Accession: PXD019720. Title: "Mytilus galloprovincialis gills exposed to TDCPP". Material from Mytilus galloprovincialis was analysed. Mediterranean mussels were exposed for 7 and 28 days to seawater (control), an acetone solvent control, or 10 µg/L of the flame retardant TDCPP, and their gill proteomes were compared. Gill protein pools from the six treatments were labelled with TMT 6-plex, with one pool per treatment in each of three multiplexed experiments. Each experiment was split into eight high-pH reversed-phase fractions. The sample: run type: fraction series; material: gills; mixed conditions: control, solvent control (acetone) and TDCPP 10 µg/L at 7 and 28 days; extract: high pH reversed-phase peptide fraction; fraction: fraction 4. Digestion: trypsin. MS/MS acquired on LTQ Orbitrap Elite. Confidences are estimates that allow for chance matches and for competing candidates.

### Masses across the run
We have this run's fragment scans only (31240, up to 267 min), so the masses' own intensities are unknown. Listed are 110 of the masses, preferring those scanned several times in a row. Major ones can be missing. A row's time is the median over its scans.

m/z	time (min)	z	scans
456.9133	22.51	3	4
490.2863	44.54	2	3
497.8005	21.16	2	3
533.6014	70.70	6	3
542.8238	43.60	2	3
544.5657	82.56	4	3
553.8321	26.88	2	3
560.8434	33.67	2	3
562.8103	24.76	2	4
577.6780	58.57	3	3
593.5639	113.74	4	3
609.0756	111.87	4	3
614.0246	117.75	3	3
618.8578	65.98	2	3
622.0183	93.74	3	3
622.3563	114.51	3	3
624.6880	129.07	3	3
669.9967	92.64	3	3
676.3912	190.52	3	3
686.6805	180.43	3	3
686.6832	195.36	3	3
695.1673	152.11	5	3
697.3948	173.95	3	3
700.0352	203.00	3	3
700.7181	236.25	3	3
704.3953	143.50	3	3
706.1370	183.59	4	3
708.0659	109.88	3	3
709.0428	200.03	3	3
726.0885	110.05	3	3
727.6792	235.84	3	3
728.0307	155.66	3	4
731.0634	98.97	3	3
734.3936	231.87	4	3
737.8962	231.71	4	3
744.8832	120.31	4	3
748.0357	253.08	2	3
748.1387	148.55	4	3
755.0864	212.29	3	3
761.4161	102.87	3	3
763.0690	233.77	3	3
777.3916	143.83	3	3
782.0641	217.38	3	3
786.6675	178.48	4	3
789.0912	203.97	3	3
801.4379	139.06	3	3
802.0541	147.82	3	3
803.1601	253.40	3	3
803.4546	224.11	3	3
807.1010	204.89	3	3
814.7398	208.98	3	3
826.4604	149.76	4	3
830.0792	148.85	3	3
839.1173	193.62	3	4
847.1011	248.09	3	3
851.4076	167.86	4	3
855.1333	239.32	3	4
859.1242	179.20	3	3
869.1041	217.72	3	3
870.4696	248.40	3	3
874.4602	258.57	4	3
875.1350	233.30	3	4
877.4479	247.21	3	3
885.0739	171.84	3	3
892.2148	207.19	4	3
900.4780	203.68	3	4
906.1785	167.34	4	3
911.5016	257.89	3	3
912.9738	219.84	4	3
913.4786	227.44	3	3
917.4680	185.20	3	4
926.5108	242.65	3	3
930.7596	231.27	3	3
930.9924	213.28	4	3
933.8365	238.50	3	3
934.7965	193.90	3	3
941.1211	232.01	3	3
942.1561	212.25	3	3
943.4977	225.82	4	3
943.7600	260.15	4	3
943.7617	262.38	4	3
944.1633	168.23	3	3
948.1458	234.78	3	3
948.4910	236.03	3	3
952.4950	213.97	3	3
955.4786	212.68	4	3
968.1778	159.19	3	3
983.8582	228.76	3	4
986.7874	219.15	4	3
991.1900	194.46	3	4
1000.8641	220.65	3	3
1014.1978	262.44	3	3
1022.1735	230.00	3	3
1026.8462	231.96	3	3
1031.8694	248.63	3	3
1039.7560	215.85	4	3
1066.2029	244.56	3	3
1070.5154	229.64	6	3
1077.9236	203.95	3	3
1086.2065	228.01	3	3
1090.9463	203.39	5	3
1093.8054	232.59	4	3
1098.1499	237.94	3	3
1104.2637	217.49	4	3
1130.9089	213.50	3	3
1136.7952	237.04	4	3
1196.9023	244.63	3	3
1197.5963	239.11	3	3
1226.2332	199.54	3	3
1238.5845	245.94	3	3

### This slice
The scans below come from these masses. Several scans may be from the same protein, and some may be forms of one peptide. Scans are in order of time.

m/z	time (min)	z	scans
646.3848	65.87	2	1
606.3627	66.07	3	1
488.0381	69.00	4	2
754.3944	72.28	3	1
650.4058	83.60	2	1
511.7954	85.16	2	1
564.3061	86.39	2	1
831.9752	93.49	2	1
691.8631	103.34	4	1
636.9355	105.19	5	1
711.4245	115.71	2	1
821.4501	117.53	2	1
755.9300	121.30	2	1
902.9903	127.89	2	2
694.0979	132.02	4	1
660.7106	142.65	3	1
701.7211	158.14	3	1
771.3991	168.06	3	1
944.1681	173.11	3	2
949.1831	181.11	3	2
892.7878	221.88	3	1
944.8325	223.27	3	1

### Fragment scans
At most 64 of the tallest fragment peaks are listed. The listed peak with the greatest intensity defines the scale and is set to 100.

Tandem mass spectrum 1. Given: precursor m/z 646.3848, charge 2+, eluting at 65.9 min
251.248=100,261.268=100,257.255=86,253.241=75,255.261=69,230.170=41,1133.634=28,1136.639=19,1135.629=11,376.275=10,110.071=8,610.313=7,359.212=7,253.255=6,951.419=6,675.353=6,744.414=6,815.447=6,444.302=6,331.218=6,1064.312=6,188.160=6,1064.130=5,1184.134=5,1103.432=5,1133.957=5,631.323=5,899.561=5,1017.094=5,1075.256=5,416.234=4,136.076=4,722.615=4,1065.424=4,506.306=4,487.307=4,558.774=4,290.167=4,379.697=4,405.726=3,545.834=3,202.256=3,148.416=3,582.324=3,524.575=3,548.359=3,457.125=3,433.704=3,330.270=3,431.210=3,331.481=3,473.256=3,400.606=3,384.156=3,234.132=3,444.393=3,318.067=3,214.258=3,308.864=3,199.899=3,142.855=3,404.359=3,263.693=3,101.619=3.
Likeliest peptide: (tmt)-EGTNLATK(tmt), tentative
Annotated peaks: 230.17 -> tag ion; 331.22 -> a1; 359.21 -> b1; 376.28 -> y1; 416.23 -> b2; 548.36 -> y3; 631.32 -> b4; 744.41 -> b5; 815.45 -> b6

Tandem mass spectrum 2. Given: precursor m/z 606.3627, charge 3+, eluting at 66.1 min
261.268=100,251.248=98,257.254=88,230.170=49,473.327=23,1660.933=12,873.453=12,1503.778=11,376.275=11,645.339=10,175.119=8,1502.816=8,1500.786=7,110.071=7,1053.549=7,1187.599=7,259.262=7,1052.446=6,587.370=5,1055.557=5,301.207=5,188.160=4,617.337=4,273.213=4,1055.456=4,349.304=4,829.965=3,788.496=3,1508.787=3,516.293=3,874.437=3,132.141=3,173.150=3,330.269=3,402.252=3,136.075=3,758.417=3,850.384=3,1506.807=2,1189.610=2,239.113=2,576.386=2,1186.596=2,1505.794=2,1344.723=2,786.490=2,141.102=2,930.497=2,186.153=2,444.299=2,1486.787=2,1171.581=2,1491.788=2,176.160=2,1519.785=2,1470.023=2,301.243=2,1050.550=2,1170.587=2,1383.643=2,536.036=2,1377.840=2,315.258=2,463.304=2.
Likeliest peptide: (tmt)-ATNEIDK(tmt)NPK(tmt), good
Annotated peaks: 230.17 -> tag ion; 273.21 -> a1; 301.21 -> b1; 376.28 -> y1; 402.25 -> b2; 473.33 -> y2; 516.29 -> b3; 587.37 -> y3; 645.34 -> b4; 758.42 -> b5; 873.45 -> b6

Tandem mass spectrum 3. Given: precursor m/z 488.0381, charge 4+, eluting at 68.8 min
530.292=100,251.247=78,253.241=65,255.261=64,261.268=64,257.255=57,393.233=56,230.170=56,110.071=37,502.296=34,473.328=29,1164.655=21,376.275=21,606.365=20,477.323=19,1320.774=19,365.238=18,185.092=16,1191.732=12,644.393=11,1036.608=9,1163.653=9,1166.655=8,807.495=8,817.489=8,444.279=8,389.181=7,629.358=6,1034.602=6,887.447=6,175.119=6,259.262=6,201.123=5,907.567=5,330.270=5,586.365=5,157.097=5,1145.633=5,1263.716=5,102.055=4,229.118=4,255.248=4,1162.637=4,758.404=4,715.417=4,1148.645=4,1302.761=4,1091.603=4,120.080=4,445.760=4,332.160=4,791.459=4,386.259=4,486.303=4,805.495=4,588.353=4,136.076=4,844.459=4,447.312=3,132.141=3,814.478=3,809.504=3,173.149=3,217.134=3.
Likeliest peptide: (tmt)-YHVEEVK(tmt)ETK(tmt), firm
Annotated peaks: 102.06 -> imm(E); 110.07 -> imm(H); 136.08 -> imm(Y); 230.17 -> tag ion; 365.24 -> a1; 376.28 -> y1; 393.23 -> b1; 477.32 -> y2; 502.30 -> a2; 530.29 -> b2; 588.35 -> y3-H2O; 606.37 -> y3; 629.36 -> b3; 715.42 -> internal-EEVK(tmt); 758.40 -> b4; 887.45 -> b5; 1191.73 -> y6; 1302.76 -> y7-H2O; 1320.77 -> y7

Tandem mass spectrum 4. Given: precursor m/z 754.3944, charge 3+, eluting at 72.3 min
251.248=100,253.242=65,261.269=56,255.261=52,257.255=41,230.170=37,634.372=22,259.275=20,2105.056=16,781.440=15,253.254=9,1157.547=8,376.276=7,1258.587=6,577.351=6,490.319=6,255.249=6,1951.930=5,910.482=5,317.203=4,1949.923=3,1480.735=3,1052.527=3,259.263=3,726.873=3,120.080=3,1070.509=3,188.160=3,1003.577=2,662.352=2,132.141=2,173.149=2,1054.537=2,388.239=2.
Likeliest peptide: (tmt)-SAK(tmt)EETSC(cam)EFGSNK(tmt), firm
Annotated peaks: 120.08 -> imm(F); 230.17 -> tag ion; 317.20 -> b1; 376.28 -> y1; 388.24 -> b2; 490.32 -> y2; 577.35 -> y3; 634.37 -> y4; 781.44 -> y5; 910.48 -> y6; 1003.58 -> b5; 1070.51 -> y7; 1157.55 -> y8; 1258.59 -> y9; 1480.74 -> b9

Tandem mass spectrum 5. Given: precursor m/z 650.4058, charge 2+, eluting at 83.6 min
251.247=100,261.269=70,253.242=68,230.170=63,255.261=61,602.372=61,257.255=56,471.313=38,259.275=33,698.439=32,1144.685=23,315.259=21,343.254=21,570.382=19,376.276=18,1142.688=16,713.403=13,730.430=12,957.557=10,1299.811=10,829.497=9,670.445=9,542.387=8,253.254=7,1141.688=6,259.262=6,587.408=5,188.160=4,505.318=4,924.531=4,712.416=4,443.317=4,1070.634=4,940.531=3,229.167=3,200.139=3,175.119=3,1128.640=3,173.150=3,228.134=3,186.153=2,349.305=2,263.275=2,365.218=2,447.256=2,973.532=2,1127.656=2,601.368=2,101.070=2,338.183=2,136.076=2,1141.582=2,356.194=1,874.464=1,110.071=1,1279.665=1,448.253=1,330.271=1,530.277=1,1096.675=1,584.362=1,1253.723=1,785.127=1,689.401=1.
Likeliest peptide: (tmt)-IQVQPEK(tmt), firm
Annotated peaks: 101.07 -> imm(Q); 230.17 -> tag ion; 315.26 -> a1; 343.25 -> b1; 356.19 -> internal-QVQ; 376.28 -> y1; 443.32 -> a2; 471.31 -> b2; 505.32 -> y2; 542.39 -> a3; 570.38 -> b3; 584.36 -> y3-H2O; 602.37 -> y3; 670.45 -> a4; 698.44 -> b4; 712.42 -> y4-H2O; 713.40 -> y4-NH3; 730.43 -> y4; 829.50 -> y5; 924.53 -> b6; 940.53 -> y6-NH3; 957.56 -> y6; 1299.81 -> prec
Looks chimeric with: (tmt)-VVSSSPIVER (2+), giving 175.12 -> y1; 689.40 -> b5; 874.46 -> y8; 973.53 -> y9; 1127.66 -> b9

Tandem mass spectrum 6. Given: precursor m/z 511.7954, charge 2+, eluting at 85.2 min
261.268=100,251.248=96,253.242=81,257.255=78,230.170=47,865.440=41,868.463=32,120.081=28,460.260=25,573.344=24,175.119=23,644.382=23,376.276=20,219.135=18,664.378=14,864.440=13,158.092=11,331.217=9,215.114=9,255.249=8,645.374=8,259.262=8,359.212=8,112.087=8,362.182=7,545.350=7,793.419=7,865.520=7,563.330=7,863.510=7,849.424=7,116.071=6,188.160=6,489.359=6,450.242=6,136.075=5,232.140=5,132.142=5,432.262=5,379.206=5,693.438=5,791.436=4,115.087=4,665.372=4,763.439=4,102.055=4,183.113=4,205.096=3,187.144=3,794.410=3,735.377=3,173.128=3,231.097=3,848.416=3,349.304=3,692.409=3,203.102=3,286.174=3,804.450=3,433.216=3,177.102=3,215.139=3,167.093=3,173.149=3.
Likeliest peptide: (tmt)-ETIAFGR, firm
Annotated peaks: 102.06 -> imm(E); 112.09 -> imm(R-NH3); 120.08 -> imm(F); 158.09 -> y1-NH3; 175.12 -> y1; 215.11 -> y2-NH3; 230.17 -> tag ion; 232.14 -> y2; 286.17 -> internal-TIA; 331.22 -> a1; 359.21 -> b1; 362.18 -> y3-NH3; 379.21 -> y3; 432.26 -> a2; 433.22 -> y4-NH3; 450.24 -> y4; 460.26 -> b2; 545.35 -> a3; 563.33 -> y5; 573.34 -> b3; 644.38 -> b4; 664.38 -> y6

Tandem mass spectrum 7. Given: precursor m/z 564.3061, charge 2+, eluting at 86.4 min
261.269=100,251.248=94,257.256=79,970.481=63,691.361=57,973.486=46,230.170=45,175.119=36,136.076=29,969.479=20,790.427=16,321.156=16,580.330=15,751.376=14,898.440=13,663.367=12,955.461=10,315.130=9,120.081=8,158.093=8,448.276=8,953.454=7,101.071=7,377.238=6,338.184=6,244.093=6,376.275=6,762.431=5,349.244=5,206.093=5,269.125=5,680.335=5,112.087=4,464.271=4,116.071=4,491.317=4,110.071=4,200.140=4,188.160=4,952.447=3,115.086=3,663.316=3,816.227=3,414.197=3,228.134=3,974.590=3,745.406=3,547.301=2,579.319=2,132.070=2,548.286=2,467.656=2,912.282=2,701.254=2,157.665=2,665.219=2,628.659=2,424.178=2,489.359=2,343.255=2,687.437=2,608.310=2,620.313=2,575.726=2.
Likeliest peptide: (tmt)-FADQVYR, good
Annotated peaks: 101.07 -> imm(Q); 112.09 -> imm(R-NH3); 120.08 -> imm(F); 136.08 -> imm(Y); 158.09 -> y1-NH3; 175.12 -> y1; 230.17 -> tag ion; 315.13 -> internal-ADQ; 321.16 -> y2-NH3; 338.18 -> y2; 349.24 -> a1; 377.24 -> b1; 414.20 -> internal-ADQV; 448.28 -> b2; 547.30 -> y4-H2O; 548.29 -> y4-NH3; 663.32 -> y5-NH3; 663.37 -> a4; 680.34 -> y5; 691.36 -> b4; 751.38 -> y6; 762.43 -> a5; 790.43 -> b5

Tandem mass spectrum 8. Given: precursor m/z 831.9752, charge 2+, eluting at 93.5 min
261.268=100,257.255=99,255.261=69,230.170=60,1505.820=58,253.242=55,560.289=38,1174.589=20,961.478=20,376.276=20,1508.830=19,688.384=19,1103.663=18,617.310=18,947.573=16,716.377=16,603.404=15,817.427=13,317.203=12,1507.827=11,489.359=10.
Likeliest peptide: (tmt)-SQDGVTGSVNLK(tmt), firm
Annotated peaks: 230.17 -> tag ion; 317.20 -> b1; 376.28 -> y1; 489.36 -> y2; 560.29 -> b3; 603.40 -> y3; 617.31 -> b4; 688.38 -> a5; 716.38 -> b5; 817.43 -> b6; 947.57 -> y7; 961.48 -> b8; 1103.66 -> y9; 1174.59 -> b10

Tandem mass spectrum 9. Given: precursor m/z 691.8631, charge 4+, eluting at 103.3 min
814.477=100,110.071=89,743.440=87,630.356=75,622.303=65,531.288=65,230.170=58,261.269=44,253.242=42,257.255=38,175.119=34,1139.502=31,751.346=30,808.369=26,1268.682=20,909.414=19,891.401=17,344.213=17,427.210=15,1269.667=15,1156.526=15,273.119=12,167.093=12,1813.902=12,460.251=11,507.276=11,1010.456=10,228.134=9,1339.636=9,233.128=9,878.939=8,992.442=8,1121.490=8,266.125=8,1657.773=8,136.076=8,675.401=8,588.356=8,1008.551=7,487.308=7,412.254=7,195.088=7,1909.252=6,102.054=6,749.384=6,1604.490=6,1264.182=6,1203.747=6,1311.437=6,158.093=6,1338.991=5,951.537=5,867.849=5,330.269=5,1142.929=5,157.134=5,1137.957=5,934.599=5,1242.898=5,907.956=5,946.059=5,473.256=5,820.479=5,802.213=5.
Likeliest peptide: (tmt)-NYDEGTTEK(tmt)PYGHALVAGIDR, firm
Annotated peaks: 102.05 -> imm(E); 110.07 -> imm(H); 136.08 -> imm(Y); 158.09 -> y1-NH3; 167.09 -> internal-GH-CO; 175.12 -> y1; 195.09 -> internal-GH; 228.13 -> internal-VAG; 230.17 -> tag ion; 266.13 -> internal-GHA; 273.12 -> y2-NH3; 344.21 -> b1; 460.25 -> y4; 487.31 -> internal-EK(tmt); 507.28 -> b2; 531.29 -> y5; 588.36 -> internal-TEK(tmt); 622.30 -> b3; 630.36 -> y6; 675.40 -> internal-K(tmt)PYG; 743.44 -> y7; 751.35 -> b4; 808.37 -> b5; 814.48 -> y8; 878.94 -> b11++; 891.40 -> b6-H2O; 909.41 -> b6; 951.54 -> y9; 1008.55 -> y10; 1010.46 -> b7; 1121.49 -> b8-H2O; 1139.50 -> b8; 1268.68 -> y12; 1813.90 -> b12

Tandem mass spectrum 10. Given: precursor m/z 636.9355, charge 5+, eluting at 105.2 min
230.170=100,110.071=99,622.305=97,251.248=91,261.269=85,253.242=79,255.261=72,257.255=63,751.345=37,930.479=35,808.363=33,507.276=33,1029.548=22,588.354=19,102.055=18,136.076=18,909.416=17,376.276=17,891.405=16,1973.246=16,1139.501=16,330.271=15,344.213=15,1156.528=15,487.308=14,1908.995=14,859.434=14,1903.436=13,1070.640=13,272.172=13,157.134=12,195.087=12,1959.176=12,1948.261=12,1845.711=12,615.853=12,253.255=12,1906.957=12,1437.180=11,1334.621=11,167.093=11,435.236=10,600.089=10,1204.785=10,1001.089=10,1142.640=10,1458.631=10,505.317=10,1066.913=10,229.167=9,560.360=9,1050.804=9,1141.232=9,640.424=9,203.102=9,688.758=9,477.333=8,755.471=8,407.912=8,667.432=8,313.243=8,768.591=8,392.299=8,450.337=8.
Compared with scan 9, the neutral mass is about 416.22 Da heavier. Recurring here: scan 9's b1, b2, b3, b4, b5, b6 and b8.
Likeliest peptide: (tmt)-NYDEGTTEK(tmt)PYGHALVAGIDRYPR, good
Annotated peaks: 102.06 -> imm(E); 110.07 -> imm(H); 136.08 -> imm(Y); 230.17 -> tag ion; 272.17 -> y2; 344.21 -> b1; 435.24 -> y3; 507.28 -> b2; 588.35 -> internal-TEK(tmt); 615.85 -> y11++; 622.31 -> b3; 751.35 -> b4; 808.36 -> b5; 859.43 -> y7-NH3; 891.41 -> b6-H2O; 909.42 -> b6; 930.48 -> y8-NH3; 1029.55 -> y9-NH3; 1139.50 -> b8; 1142.64 -> y10-NH3

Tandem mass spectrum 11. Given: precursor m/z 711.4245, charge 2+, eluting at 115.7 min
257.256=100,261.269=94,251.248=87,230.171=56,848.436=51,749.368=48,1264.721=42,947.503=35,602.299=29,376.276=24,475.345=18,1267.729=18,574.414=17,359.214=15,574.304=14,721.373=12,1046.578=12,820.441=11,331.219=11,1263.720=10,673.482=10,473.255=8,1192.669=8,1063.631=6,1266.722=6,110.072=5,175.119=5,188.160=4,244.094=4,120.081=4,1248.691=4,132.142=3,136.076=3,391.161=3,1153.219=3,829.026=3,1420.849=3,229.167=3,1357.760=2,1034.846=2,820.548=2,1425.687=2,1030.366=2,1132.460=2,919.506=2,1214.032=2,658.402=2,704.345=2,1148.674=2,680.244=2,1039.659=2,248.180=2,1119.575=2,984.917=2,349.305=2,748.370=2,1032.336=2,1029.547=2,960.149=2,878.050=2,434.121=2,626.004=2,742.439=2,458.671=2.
Likeliest peptide: (tmt)-ENEFVVVK(tmt), firm
Annotated peaks: 120.08 -> imm(F); 230.17 -> tag ion; 331.22 -> a1; 359.21 -> b1; 376.28 -> y1; 391.16 -> internal-NEF; 473.26 -> b2; 475.35 -> y2; 574.30 -> a3; 574.41 -> y3; 602.30 -> b3; 673.48 -> y4; 721.37 -> a4; 749.37 -> b4; 820.44 -> a5; 820.55 -> y5; 848.44 -> b5; 919.51 -> a6; 947.50 -> b6; 1029.55 -> b7-NH3; 1046.58 -> b7; 1063.63 -> y7

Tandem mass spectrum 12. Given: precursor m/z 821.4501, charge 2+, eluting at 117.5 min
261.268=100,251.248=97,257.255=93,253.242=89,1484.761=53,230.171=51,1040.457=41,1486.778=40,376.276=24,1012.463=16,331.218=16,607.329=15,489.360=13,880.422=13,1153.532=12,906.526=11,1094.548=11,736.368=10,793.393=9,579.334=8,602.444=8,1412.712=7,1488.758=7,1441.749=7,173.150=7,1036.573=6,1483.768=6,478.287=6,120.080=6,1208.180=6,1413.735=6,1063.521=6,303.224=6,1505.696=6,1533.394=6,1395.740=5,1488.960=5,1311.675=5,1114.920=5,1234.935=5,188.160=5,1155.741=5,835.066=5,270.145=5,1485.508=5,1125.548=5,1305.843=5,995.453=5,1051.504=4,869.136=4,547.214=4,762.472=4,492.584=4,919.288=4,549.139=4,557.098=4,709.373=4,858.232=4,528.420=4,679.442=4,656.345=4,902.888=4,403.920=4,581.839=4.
Likeliest peptide: (tmt)-TFEEGSC(cam)IIK(tmt), firm
Annotated peaks: 120.08 -> imm(F); 230.17 -> tag ion; 303.22 -> a1; 331.22 -> b1; 376.28 -> y1; 478.29 -> b2; 489.36 -> y2; 579.33 -> a3; 602.44 -> y3; 607.33 -> b3; 656.35 -> y9++; 736.37 -> b4; 762.47 -> y4; 793.39 -> b5; 880.42 -> b6; 906.53 -> y6; 1012.46 -> a7; 1040.46 -> b7; 1125.55 -> a8; 1153.53 -> b8; 1311.68 -> y9

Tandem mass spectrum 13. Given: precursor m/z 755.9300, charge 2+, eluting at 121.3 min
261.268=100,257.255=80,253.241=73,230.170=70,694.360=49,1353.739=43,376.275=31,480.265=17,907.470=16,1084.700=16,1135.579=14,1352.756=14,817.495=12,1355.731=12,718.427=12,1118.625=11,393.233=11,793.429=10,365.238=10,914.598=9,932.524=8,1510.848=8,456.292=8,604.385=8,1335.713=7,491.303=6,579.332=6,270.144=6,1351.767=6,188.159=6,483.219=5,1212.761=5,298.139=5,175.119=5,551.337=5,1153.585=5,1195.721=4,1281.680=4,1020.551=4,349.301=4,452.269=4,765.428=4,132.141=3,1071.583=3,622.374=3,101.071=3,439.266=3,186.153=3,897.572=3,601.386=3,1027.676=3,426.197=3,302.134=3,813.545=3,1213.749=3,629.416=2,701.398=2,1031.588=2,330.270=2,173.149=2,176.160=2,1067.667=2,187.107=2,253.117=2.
Likeliest peptide: (tmt)-YSVDVNLDK(tmt), firm
Annotated peaks: 230.17 -> tag ion; 302.13 -> internal-SVD; 365.24 -> a1; 376.28 -> y1; 393.23 -> b1; 452.27 -> a2; 480.27 -> b2; 491.30 -> y2; 551.34 -> a3; 579.33 -> b3; 604.39 -> y3; 694.36 -> b4; 701.40 -> y4-NH3; 718.43 -> y4; 765.43 -> a5; 793.43 -> b5; 817.50 -> y5; 907.47 -> b6; 932.52 -> y6; 1020.55 -> b7; 1031.59 -> y7; 1118.63 -> y8; 1135.58 -> b8; 1510.85 -> prec

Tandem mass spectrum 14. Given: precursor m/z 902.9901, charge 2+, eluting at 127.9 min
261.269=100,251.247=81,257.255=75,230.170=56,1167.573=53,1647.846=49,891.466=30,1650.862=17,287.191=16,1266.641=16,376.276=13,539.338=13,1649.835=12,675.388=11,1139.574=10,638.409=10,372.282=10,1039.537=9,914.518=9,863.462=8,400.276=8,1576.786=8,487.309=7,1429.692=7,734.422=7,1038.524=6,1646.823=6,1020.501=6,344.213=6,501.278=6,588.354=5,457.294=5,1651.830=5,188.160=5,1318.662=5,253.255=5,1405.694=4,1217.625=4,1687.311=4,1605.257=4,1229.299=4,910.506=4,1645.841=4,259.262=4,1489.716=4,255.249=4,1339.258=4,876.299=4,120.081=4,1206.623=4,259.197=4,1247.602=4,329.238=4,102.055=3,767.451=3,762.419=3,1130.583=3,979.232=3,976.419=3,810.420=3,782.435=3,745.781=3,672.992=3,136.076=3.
Likeliest peptide: (tmt)-GISTSSEFEVYK(tmt), firm
Annotated peaks: 102.06 -> imm(E); 120.08 -> imm(F); 136.08 -> imm(Y); 230.17 -> tag ion; 259.20 -> a1; 287.19 -> b1; 372.28 -> a2; 376.28 -> y1; 400.28 -> b2; 487.31 -> b3; 539.34 -> y2; 588.35 -> b4; 638.41 -> y3; 675.39 -> b5; 734.42 -> a6; 762.42 -> b6; 767.45 -> y4; 863.46 -> a7; 891.47 -> b7; 914.52 -> y5; 1038.52 -> b8; 1130.58 -> y7; 1139.57 -> a9; 1167.57 -> b9; 1217.63 -> y8; 1266.64 -> b10; 1318.66 -> y9; 1405.69 -> y10; 1429.69 -> b11

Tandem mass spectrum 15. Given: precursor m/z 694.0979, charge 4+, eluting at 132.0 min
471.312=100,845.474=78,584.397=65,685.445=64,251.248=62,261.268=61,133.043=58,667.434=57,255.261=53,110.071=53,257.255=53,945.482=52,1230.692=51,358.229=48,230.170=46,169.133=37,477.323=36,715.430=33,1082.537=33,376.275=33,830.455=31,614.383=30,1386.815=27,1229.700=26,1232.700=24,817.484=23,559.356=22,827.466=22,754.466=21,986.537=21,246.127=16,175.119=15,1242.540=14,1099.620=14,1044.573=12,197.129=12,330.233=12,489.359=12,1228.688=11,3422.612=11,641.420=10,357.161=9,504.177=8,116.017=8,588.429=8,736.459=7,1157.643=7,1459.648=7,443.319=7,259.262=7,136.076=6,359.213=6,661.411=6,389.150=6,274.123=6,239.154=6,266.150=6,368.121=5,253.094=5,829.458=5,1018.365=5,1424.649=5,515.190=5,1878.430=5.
Likeliest peptide: (tmt)-QLLTC(cam)PVC(cam)LDDFHDDTHTK(tmt), firm
Annotated peaks: 110.07 -> imm(H); 133.04 -> imm(C(cam)); 169.13 -> internal-PV-CO; 197.13 -> internal-PV; 230.17 -> tag ion; 246.13 -> internal-C(cam)L-CO; 253.09 -> internal-HD; 274.12 -> internal-C(cam)L; 330.23 -> a1; 357.16 -> internal-C(cam)PV; 358.23 -> b1; 368.12 -> internal-HDD; 376.28 -> y1; 389.15 -> internal-C(cam)LD; 443.32 -> a2; 471.31 -> b2; 477.32 -> y2; 504.18 -> internal-C(cam)LDD; 515.19 -> internal-DDFH; 584.40 -> b3; 614.38 -> y3; 667.43 -> b4-H2O; 685.45 -> b4; 715.43 -> y4; 817.48 -> a5; 827.47 -> b5-H2O; 830.46 -> y5; 845.47 -> b5; 945.48 -> y6; 1082.54 -> y7

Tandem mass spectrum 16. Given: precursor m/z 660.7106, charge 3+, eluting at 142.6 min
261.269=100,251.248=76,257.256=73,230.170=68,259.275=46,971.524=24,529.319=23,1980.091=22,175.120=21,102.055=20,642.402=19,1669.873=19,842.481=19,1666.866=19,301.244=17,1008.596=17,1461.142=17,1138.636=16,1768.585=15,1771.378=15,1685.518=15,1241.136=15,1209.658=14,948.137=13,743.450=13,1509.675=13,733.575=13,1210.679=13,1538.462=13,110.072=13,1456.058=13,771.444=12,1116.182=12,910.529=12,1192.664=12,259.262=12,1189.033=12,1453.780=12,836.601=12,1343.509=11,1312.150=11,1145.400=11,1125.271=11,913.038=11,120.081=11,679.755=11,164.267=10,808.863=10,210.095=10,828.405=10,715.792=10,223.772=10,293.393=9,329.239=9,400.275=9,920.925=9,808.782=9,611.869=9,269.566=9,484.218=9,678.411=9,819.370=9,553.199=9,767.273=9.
Likeliest peptide: (tmt)-VAELEAEVSQYK(tmt)R, firm
Annotated peaks: 102.06 -> imm(E); 175.12 -> y1; 230.17 -> tag ion; 301.24 -> a1; 329.24 -> b1; 400.28 -> b2; 529.32 -> b3; 642.40 -> b4; 678.41 -> y3-NH3; 743.45 -> a5; 771.44 -> b5; 842.48 -> b6; 910.53 -> y5; 971.52 -> b7; 1138.64 -> y7

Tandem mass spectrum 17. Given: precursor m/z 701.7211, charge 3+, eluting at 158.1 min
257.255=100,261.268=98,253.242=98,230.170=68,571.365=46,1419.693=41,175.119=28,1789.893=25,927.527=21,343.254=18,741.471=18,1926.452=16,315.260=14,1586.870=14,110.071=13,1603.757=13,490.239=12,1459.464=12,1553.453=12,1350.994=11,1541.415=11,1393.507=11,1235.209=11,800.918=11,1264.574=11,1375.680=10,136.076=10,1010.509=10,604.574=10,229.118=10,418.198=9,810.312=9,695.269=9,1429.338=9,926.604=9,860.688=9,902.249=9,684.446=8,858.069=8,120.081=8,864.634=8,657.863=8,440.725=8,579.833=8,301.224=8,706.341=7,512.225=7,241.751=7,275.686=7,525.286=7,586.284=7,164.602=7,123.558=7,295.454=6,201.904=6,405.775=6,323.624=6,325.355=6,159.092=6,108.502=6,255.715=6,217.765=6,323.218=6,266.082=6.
Likeliest peptide: (tmt)-LLDLGADEAEK(tmt)WER, good
Annotated peaks: 159.09 -> imm(W); 175.12 -> y1; 230.17 -> tag ion; 315.26 -> a1; 343.25 -> b1; 490.24 -> y3; 571.37 -> b3; 684.45 -> b4; 741.47 -> b5; 927.53 -> b7; 1419.69 -> y10

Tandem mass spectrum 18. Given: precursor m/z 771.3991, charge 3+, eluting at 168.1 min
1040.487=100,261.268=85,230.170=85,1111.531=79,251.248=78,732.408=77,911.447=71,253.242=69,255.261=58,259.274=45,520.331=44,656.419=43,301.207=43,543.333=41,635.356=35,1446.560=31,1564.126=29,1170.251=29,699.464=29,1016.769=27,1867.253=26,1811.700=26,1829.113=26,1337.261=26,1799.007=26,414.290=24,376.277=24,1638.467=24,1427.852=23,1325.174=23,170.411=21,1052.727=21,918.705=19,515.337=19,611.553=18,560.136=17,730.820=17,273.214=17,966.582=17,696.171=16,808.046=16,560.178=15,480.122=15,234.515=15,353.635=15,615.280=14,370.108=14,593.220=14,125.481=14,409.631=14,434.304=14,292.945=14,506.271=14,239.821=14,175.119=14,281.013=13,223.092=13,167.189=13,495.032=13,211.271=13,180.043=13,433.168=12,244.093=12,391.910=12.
Likeliest peptide: (tmt)-FFNSADEAIQDIPDGSK(tmt), good
Annotated peaks: 230.17 -> tag ion; 376.28 -> y1; 520.33 -> y3; 635.36 -> y4; 732.41 -> y5; 911.45 -> b6; 1040.49 -> b7; 1111.53 -> b8

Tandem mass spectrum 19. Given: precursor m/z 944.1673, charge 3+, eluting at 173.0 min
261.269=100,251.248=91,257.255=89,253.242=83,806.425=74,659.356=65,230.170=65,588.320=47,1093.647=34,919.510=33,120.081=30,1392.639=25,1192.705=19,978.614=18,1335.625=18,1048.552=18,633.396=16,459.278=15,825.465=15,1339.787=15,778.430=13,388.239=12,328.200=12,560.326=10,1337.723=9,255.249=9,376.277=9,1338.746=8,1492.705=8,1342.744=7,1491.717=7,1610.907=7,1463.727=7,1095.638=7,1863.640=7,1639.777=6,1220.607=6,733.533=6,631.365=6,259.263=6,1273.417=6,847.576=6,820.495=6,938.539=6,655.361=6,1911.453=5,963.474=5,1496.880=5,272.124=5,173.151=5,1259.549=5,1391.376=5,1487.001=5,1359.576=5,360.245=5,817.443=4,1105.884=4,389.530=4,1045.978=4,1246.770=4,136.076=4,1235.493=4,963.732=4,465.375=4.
Likeliest peptide: (tmt)-SAAEAFLEGDDGVFVDMNK(tmt)K(tmt), firm
Annotated peaks: 120.08 -> imm(F); 230.17 -> tag ion; 272.12 -> internal-AAE; 360.25 -> a2; 376.28 -> y1; 388.24 -> b2; 459.28 -> b3; 560.33 -> a4; 588.32 -> b4; 631.37 -> a5; 659.36 -> b5; 733.53 -> y2; 778.43 -> a6; 806.43 -> b6; 847.58 -> y3; 919.51 -> b7; 978.61 -> y4; 1048.55 -> b8; 1093.65 -> y5; 1192.71 -> y6; 1220.61 -> b10; 1335.63 -> b11; 1339.79 -> y7; 1392.64 -> b12; 1463.73 -> a13; 1491.72 -> b13; 1610.91 -> y10

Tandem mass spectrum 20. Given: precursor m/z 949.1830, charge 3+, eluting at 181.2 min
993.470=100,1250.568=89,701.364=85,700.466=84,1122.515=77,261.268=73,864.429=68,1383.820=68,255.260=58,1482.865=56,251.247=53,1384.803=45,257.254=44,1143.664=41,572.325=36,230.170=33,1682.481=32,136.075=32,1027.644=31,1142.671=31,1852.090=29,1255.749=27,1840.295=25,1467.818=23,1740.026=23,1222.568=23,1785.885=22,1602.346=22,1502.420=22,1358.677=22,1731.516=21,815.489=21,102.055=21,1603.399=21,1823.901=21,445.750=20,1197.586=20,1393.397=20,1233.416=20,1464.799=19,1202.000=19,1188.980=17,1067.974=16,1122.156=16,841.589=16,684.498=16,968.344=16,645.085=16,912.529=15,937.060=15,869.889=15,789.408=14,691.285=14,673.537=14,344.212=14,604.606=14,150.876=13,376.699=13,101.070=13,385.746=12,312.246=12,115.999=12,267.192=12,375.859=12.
Likeliest peptide: (tmt)-NIDEYEEQLVQLDLVDAK(tmt)PR, firm
Annotated peaks: 101.07 -> imm(Q); 102.06 -> imm(E); 136.08 -> imm(Y); 230.17 -> tag ion; 344.21 -> b1; 572.33 -> b3; 700.47 -> y4; 701.36 -> b4; 815.49 -> y5; 864.43 -> b5; 993.47 -> b6; 1027.64 -> y7; 1122.52 -> b7; 1142.67 -> y8; 1143.66 -> y8 M+1; 1222.57 -> a8; 1250.57 -> b8; 1255.75 -> y9; 1383.82 -> y10; 1482.87 -> y11

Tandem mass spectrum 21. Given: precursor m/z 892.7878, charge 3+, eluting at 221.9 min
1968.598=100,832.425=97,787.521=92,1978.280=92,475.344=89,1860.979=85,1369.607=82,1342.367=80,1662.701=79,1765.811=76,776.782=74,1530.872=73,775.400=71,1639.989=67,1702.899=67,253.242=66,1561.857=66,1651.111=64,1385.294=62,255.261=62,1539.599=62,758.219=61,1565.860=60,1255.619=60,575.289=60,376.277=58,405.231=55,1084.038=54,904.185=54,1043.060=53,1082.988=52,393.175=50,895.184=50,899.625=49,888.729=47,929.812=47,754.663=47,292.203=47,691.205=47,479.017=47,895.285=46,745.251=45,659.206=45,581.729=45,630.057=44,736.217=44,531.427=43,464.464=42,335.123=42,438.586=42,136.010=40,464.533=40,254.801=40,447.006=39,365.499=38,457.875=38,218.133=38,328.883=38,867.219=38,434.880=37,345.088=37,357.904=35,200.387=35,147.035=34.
Likeliest peptide: (tmt)-ETDLSGFTC(cam)ELDEYAQLVK(tmt), good
Annotated peaks: 376.28 -> y1; 475.34 -> y2; 575.29 -> b3; 775.40 -> b5; 787.52 -> y5; 832.43 -> b6; 1369.61 -> b10

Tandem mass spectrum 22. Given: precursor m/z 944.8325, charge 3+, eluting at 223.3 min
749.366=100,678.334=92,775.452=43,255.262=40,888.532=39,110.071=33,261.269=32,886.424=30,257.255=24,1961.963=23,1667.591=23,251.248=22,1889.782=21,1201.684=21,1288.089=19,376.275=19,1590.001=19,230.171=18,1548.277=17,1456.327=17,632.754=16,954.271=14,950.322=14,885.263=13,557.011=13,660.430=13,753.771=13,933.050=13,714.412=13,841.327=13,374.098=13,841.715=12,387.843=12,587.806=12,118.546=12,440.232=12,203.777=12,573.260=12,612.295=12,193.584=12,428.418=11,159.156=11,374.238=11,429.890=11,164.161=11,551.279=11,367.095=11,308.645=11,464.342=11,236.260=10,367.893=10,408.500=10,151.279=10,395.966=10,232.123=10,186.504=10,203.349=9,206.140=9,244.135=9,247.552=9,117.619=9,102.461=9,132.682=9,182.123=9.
Likeliest peptide: (tmt)-GFEDAHGVDLFDVEAILDGNIK(tmt), good
Annotated peaks: 110.07 -> imm(H); 230.17 -> tag ion; 376.28 -> y1; 660.43 -> y4; 678.33 -> b4; 749.37 -> b5; 775.45 -> y5; 886.42 -> b6; 888.53 -> y6; 1201.68 -> y9

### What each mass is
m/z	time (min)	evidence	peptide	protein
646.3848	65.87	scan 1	(tmt)-EGTNLATK(tmt) (uncertain)	NF-kappa-B essential modulator NEMO CC2-LZ domain-containing protein (A0A8B6EDB2), if the peptide is right
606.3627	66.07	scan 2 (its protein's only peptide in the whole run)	(tmt)-ATNEIDK(tmt)NPK(tmt)	Importin-4 (A0A8B6GJ29) (rests on one peptide)
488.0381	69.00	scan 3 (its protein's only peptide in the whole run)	(tmt)-YHVEEVK(tmt)ETK(tmt)	NADH dehydrogenase [ubiquinone] iron-sulfur protein 4, mitochondrial (A0A8B6BM85) (rests on one peptide)
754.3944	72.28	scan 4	(tmt)-SAK(tmt)EETSC(cam)EFGSNK(tmt)	Solute carrier family 25 (Mitochondrial phosphate transporter), member 3 (A0A8B6FIW7)
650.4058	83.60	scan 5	(tmt)-IQVQPEK(tmt)	Solute carrier family 25 (Mitochondrial phosphate transporter), member 3 (A0A8B6FIW7)
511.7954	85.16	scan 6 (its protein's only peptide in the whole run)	(tmt)-ETIAFGR	Leucine-rich repeat-containing protein 72 (A0A8B6E383) (rests on one peptide)
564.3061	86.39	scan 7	(tmt)-FADQVYR	Argininosuccinate synthase (A0A8B6HSX4)
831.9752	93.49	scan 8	(tmt)-SQDGVTGSVNLK(tmt)	Argininosuccinate synthase (A0A8B6HSX4)
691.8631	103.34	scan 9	(tmt)-NYDEGTTEK(tmt)PYGHALVAGIDR	60S ribosomal protein L27 (A0A8B6CM15)
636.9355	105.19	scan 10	(tmt)-NYDEGTTEK(tmt)PYGHALVAGIDRYPR	60S ribosomal protein L27 (A0A8B6CM15)
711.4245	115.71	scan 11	(tmt)-ENEFVVVK(tmt)	Kindlin 2 (A0A8B6HSW4)
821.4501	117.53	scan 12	(tmt)-TFEEGSC(cam)IIK(tmt)	cAMP-dependent protein kinase type II regulatory subunit (A0A8B6DC74)
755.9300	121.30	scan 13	(tmt)-YSVDVNLDK(tmt)	60S ribosomal protein L27 (A0A8B6CM15)
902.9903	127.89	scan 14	(tmt)-GISTSSEFEVYK(tmt)	DEP domain-containing protein (A0A8B6E0F9)
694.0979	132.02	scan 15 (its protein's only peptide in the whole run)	(tmt)-QLLTC(cam)PVC(cam)LDDFHDDTHTK(tmt)	Tripartite motif-containing protein 2/3 (A0A8B6E6E7) (rests on one peptide)
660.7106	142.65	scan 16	(tmt)-VAELEAEVSQYK(tmt)R	NF-kappa-B essential modulator NEMO CC2-LZ domain-containing protein (A0A8B6EDB2)
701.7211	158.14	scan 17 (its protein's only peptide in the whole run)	(tmt)-LLDLGADEAEK(tmt)WER	Pre-mRNA-splicing factor SYF2 (A0A8B6FPC6) (rests on one peptide)
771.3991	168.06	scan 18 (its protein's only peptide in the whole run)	(tmt)-FFNSADEAIQDIPDGSK(tmt)	Succinyl-CoA:3-ketoacid-coenzyme A transferase (A0A8B6FUS2) (rests on one peptide)
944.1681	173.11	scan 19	(tmt)-SAAEAFLEGDDGVFVDMNK(tmt)K(tmt)	DEP domain-containing protein (A0A8B6E0F9)
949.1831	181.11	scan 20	(tmt)-NIDEYEEQLVQLDLVDAK(tmt)PR	cAMP-dependent protein kinase type II regulatory subunit (A0A8B6DC74)
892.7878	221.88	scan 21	(tmt)-ETDLSGFTC(cam)ELDEYAQLVK(tmt)	DEP domain-containing protein (A0A8B6E0F9)
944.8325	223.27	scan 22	(tmt)-GFEDAHGVDLFDVEAILDGNIK(tmt)	TLDc domain-containing protein (A0A8B6D4H3)

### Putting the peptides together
- Scans 4 and 5: 2 peptides of Solute carrier family 25 (Mitochondrial phosphate transporter), member 3 (MGAL_10B006256, A0A8B6FIW7). These scans cover residues 76-89 and 119-125 of its 386 residues.
- Scans 7 and 8: 2 peptides of Argininosuccinate synthase (MGAL_10B048083, A0A8B6HSX4). These scans cover residues 318-324 and 342-353 of its 412 residues.
- Scans 9, 10 and 13: 3 peptides of 60S ribosomal protein L27 (MGAL_10B017705, A0A8B6CM15). These scans cover residues 28-51 and 85-93 of its 136 residues.
- Scans 12 and 20: 2 peptides of cAMP-dependent protein kinase type II regulatory subunit (MGAL_10B090959, A0A8B6DC74). These scans cover residues 267-276 and 363-382 of its 382 residues.
- Scans 14, 19 and 21: 3 peptides of DEP domain-containing protein (MGAL_10B033962, A0A8B6E0F9). These scans cover residues 153-171, 297-308 and 441-460 of its 521 residues.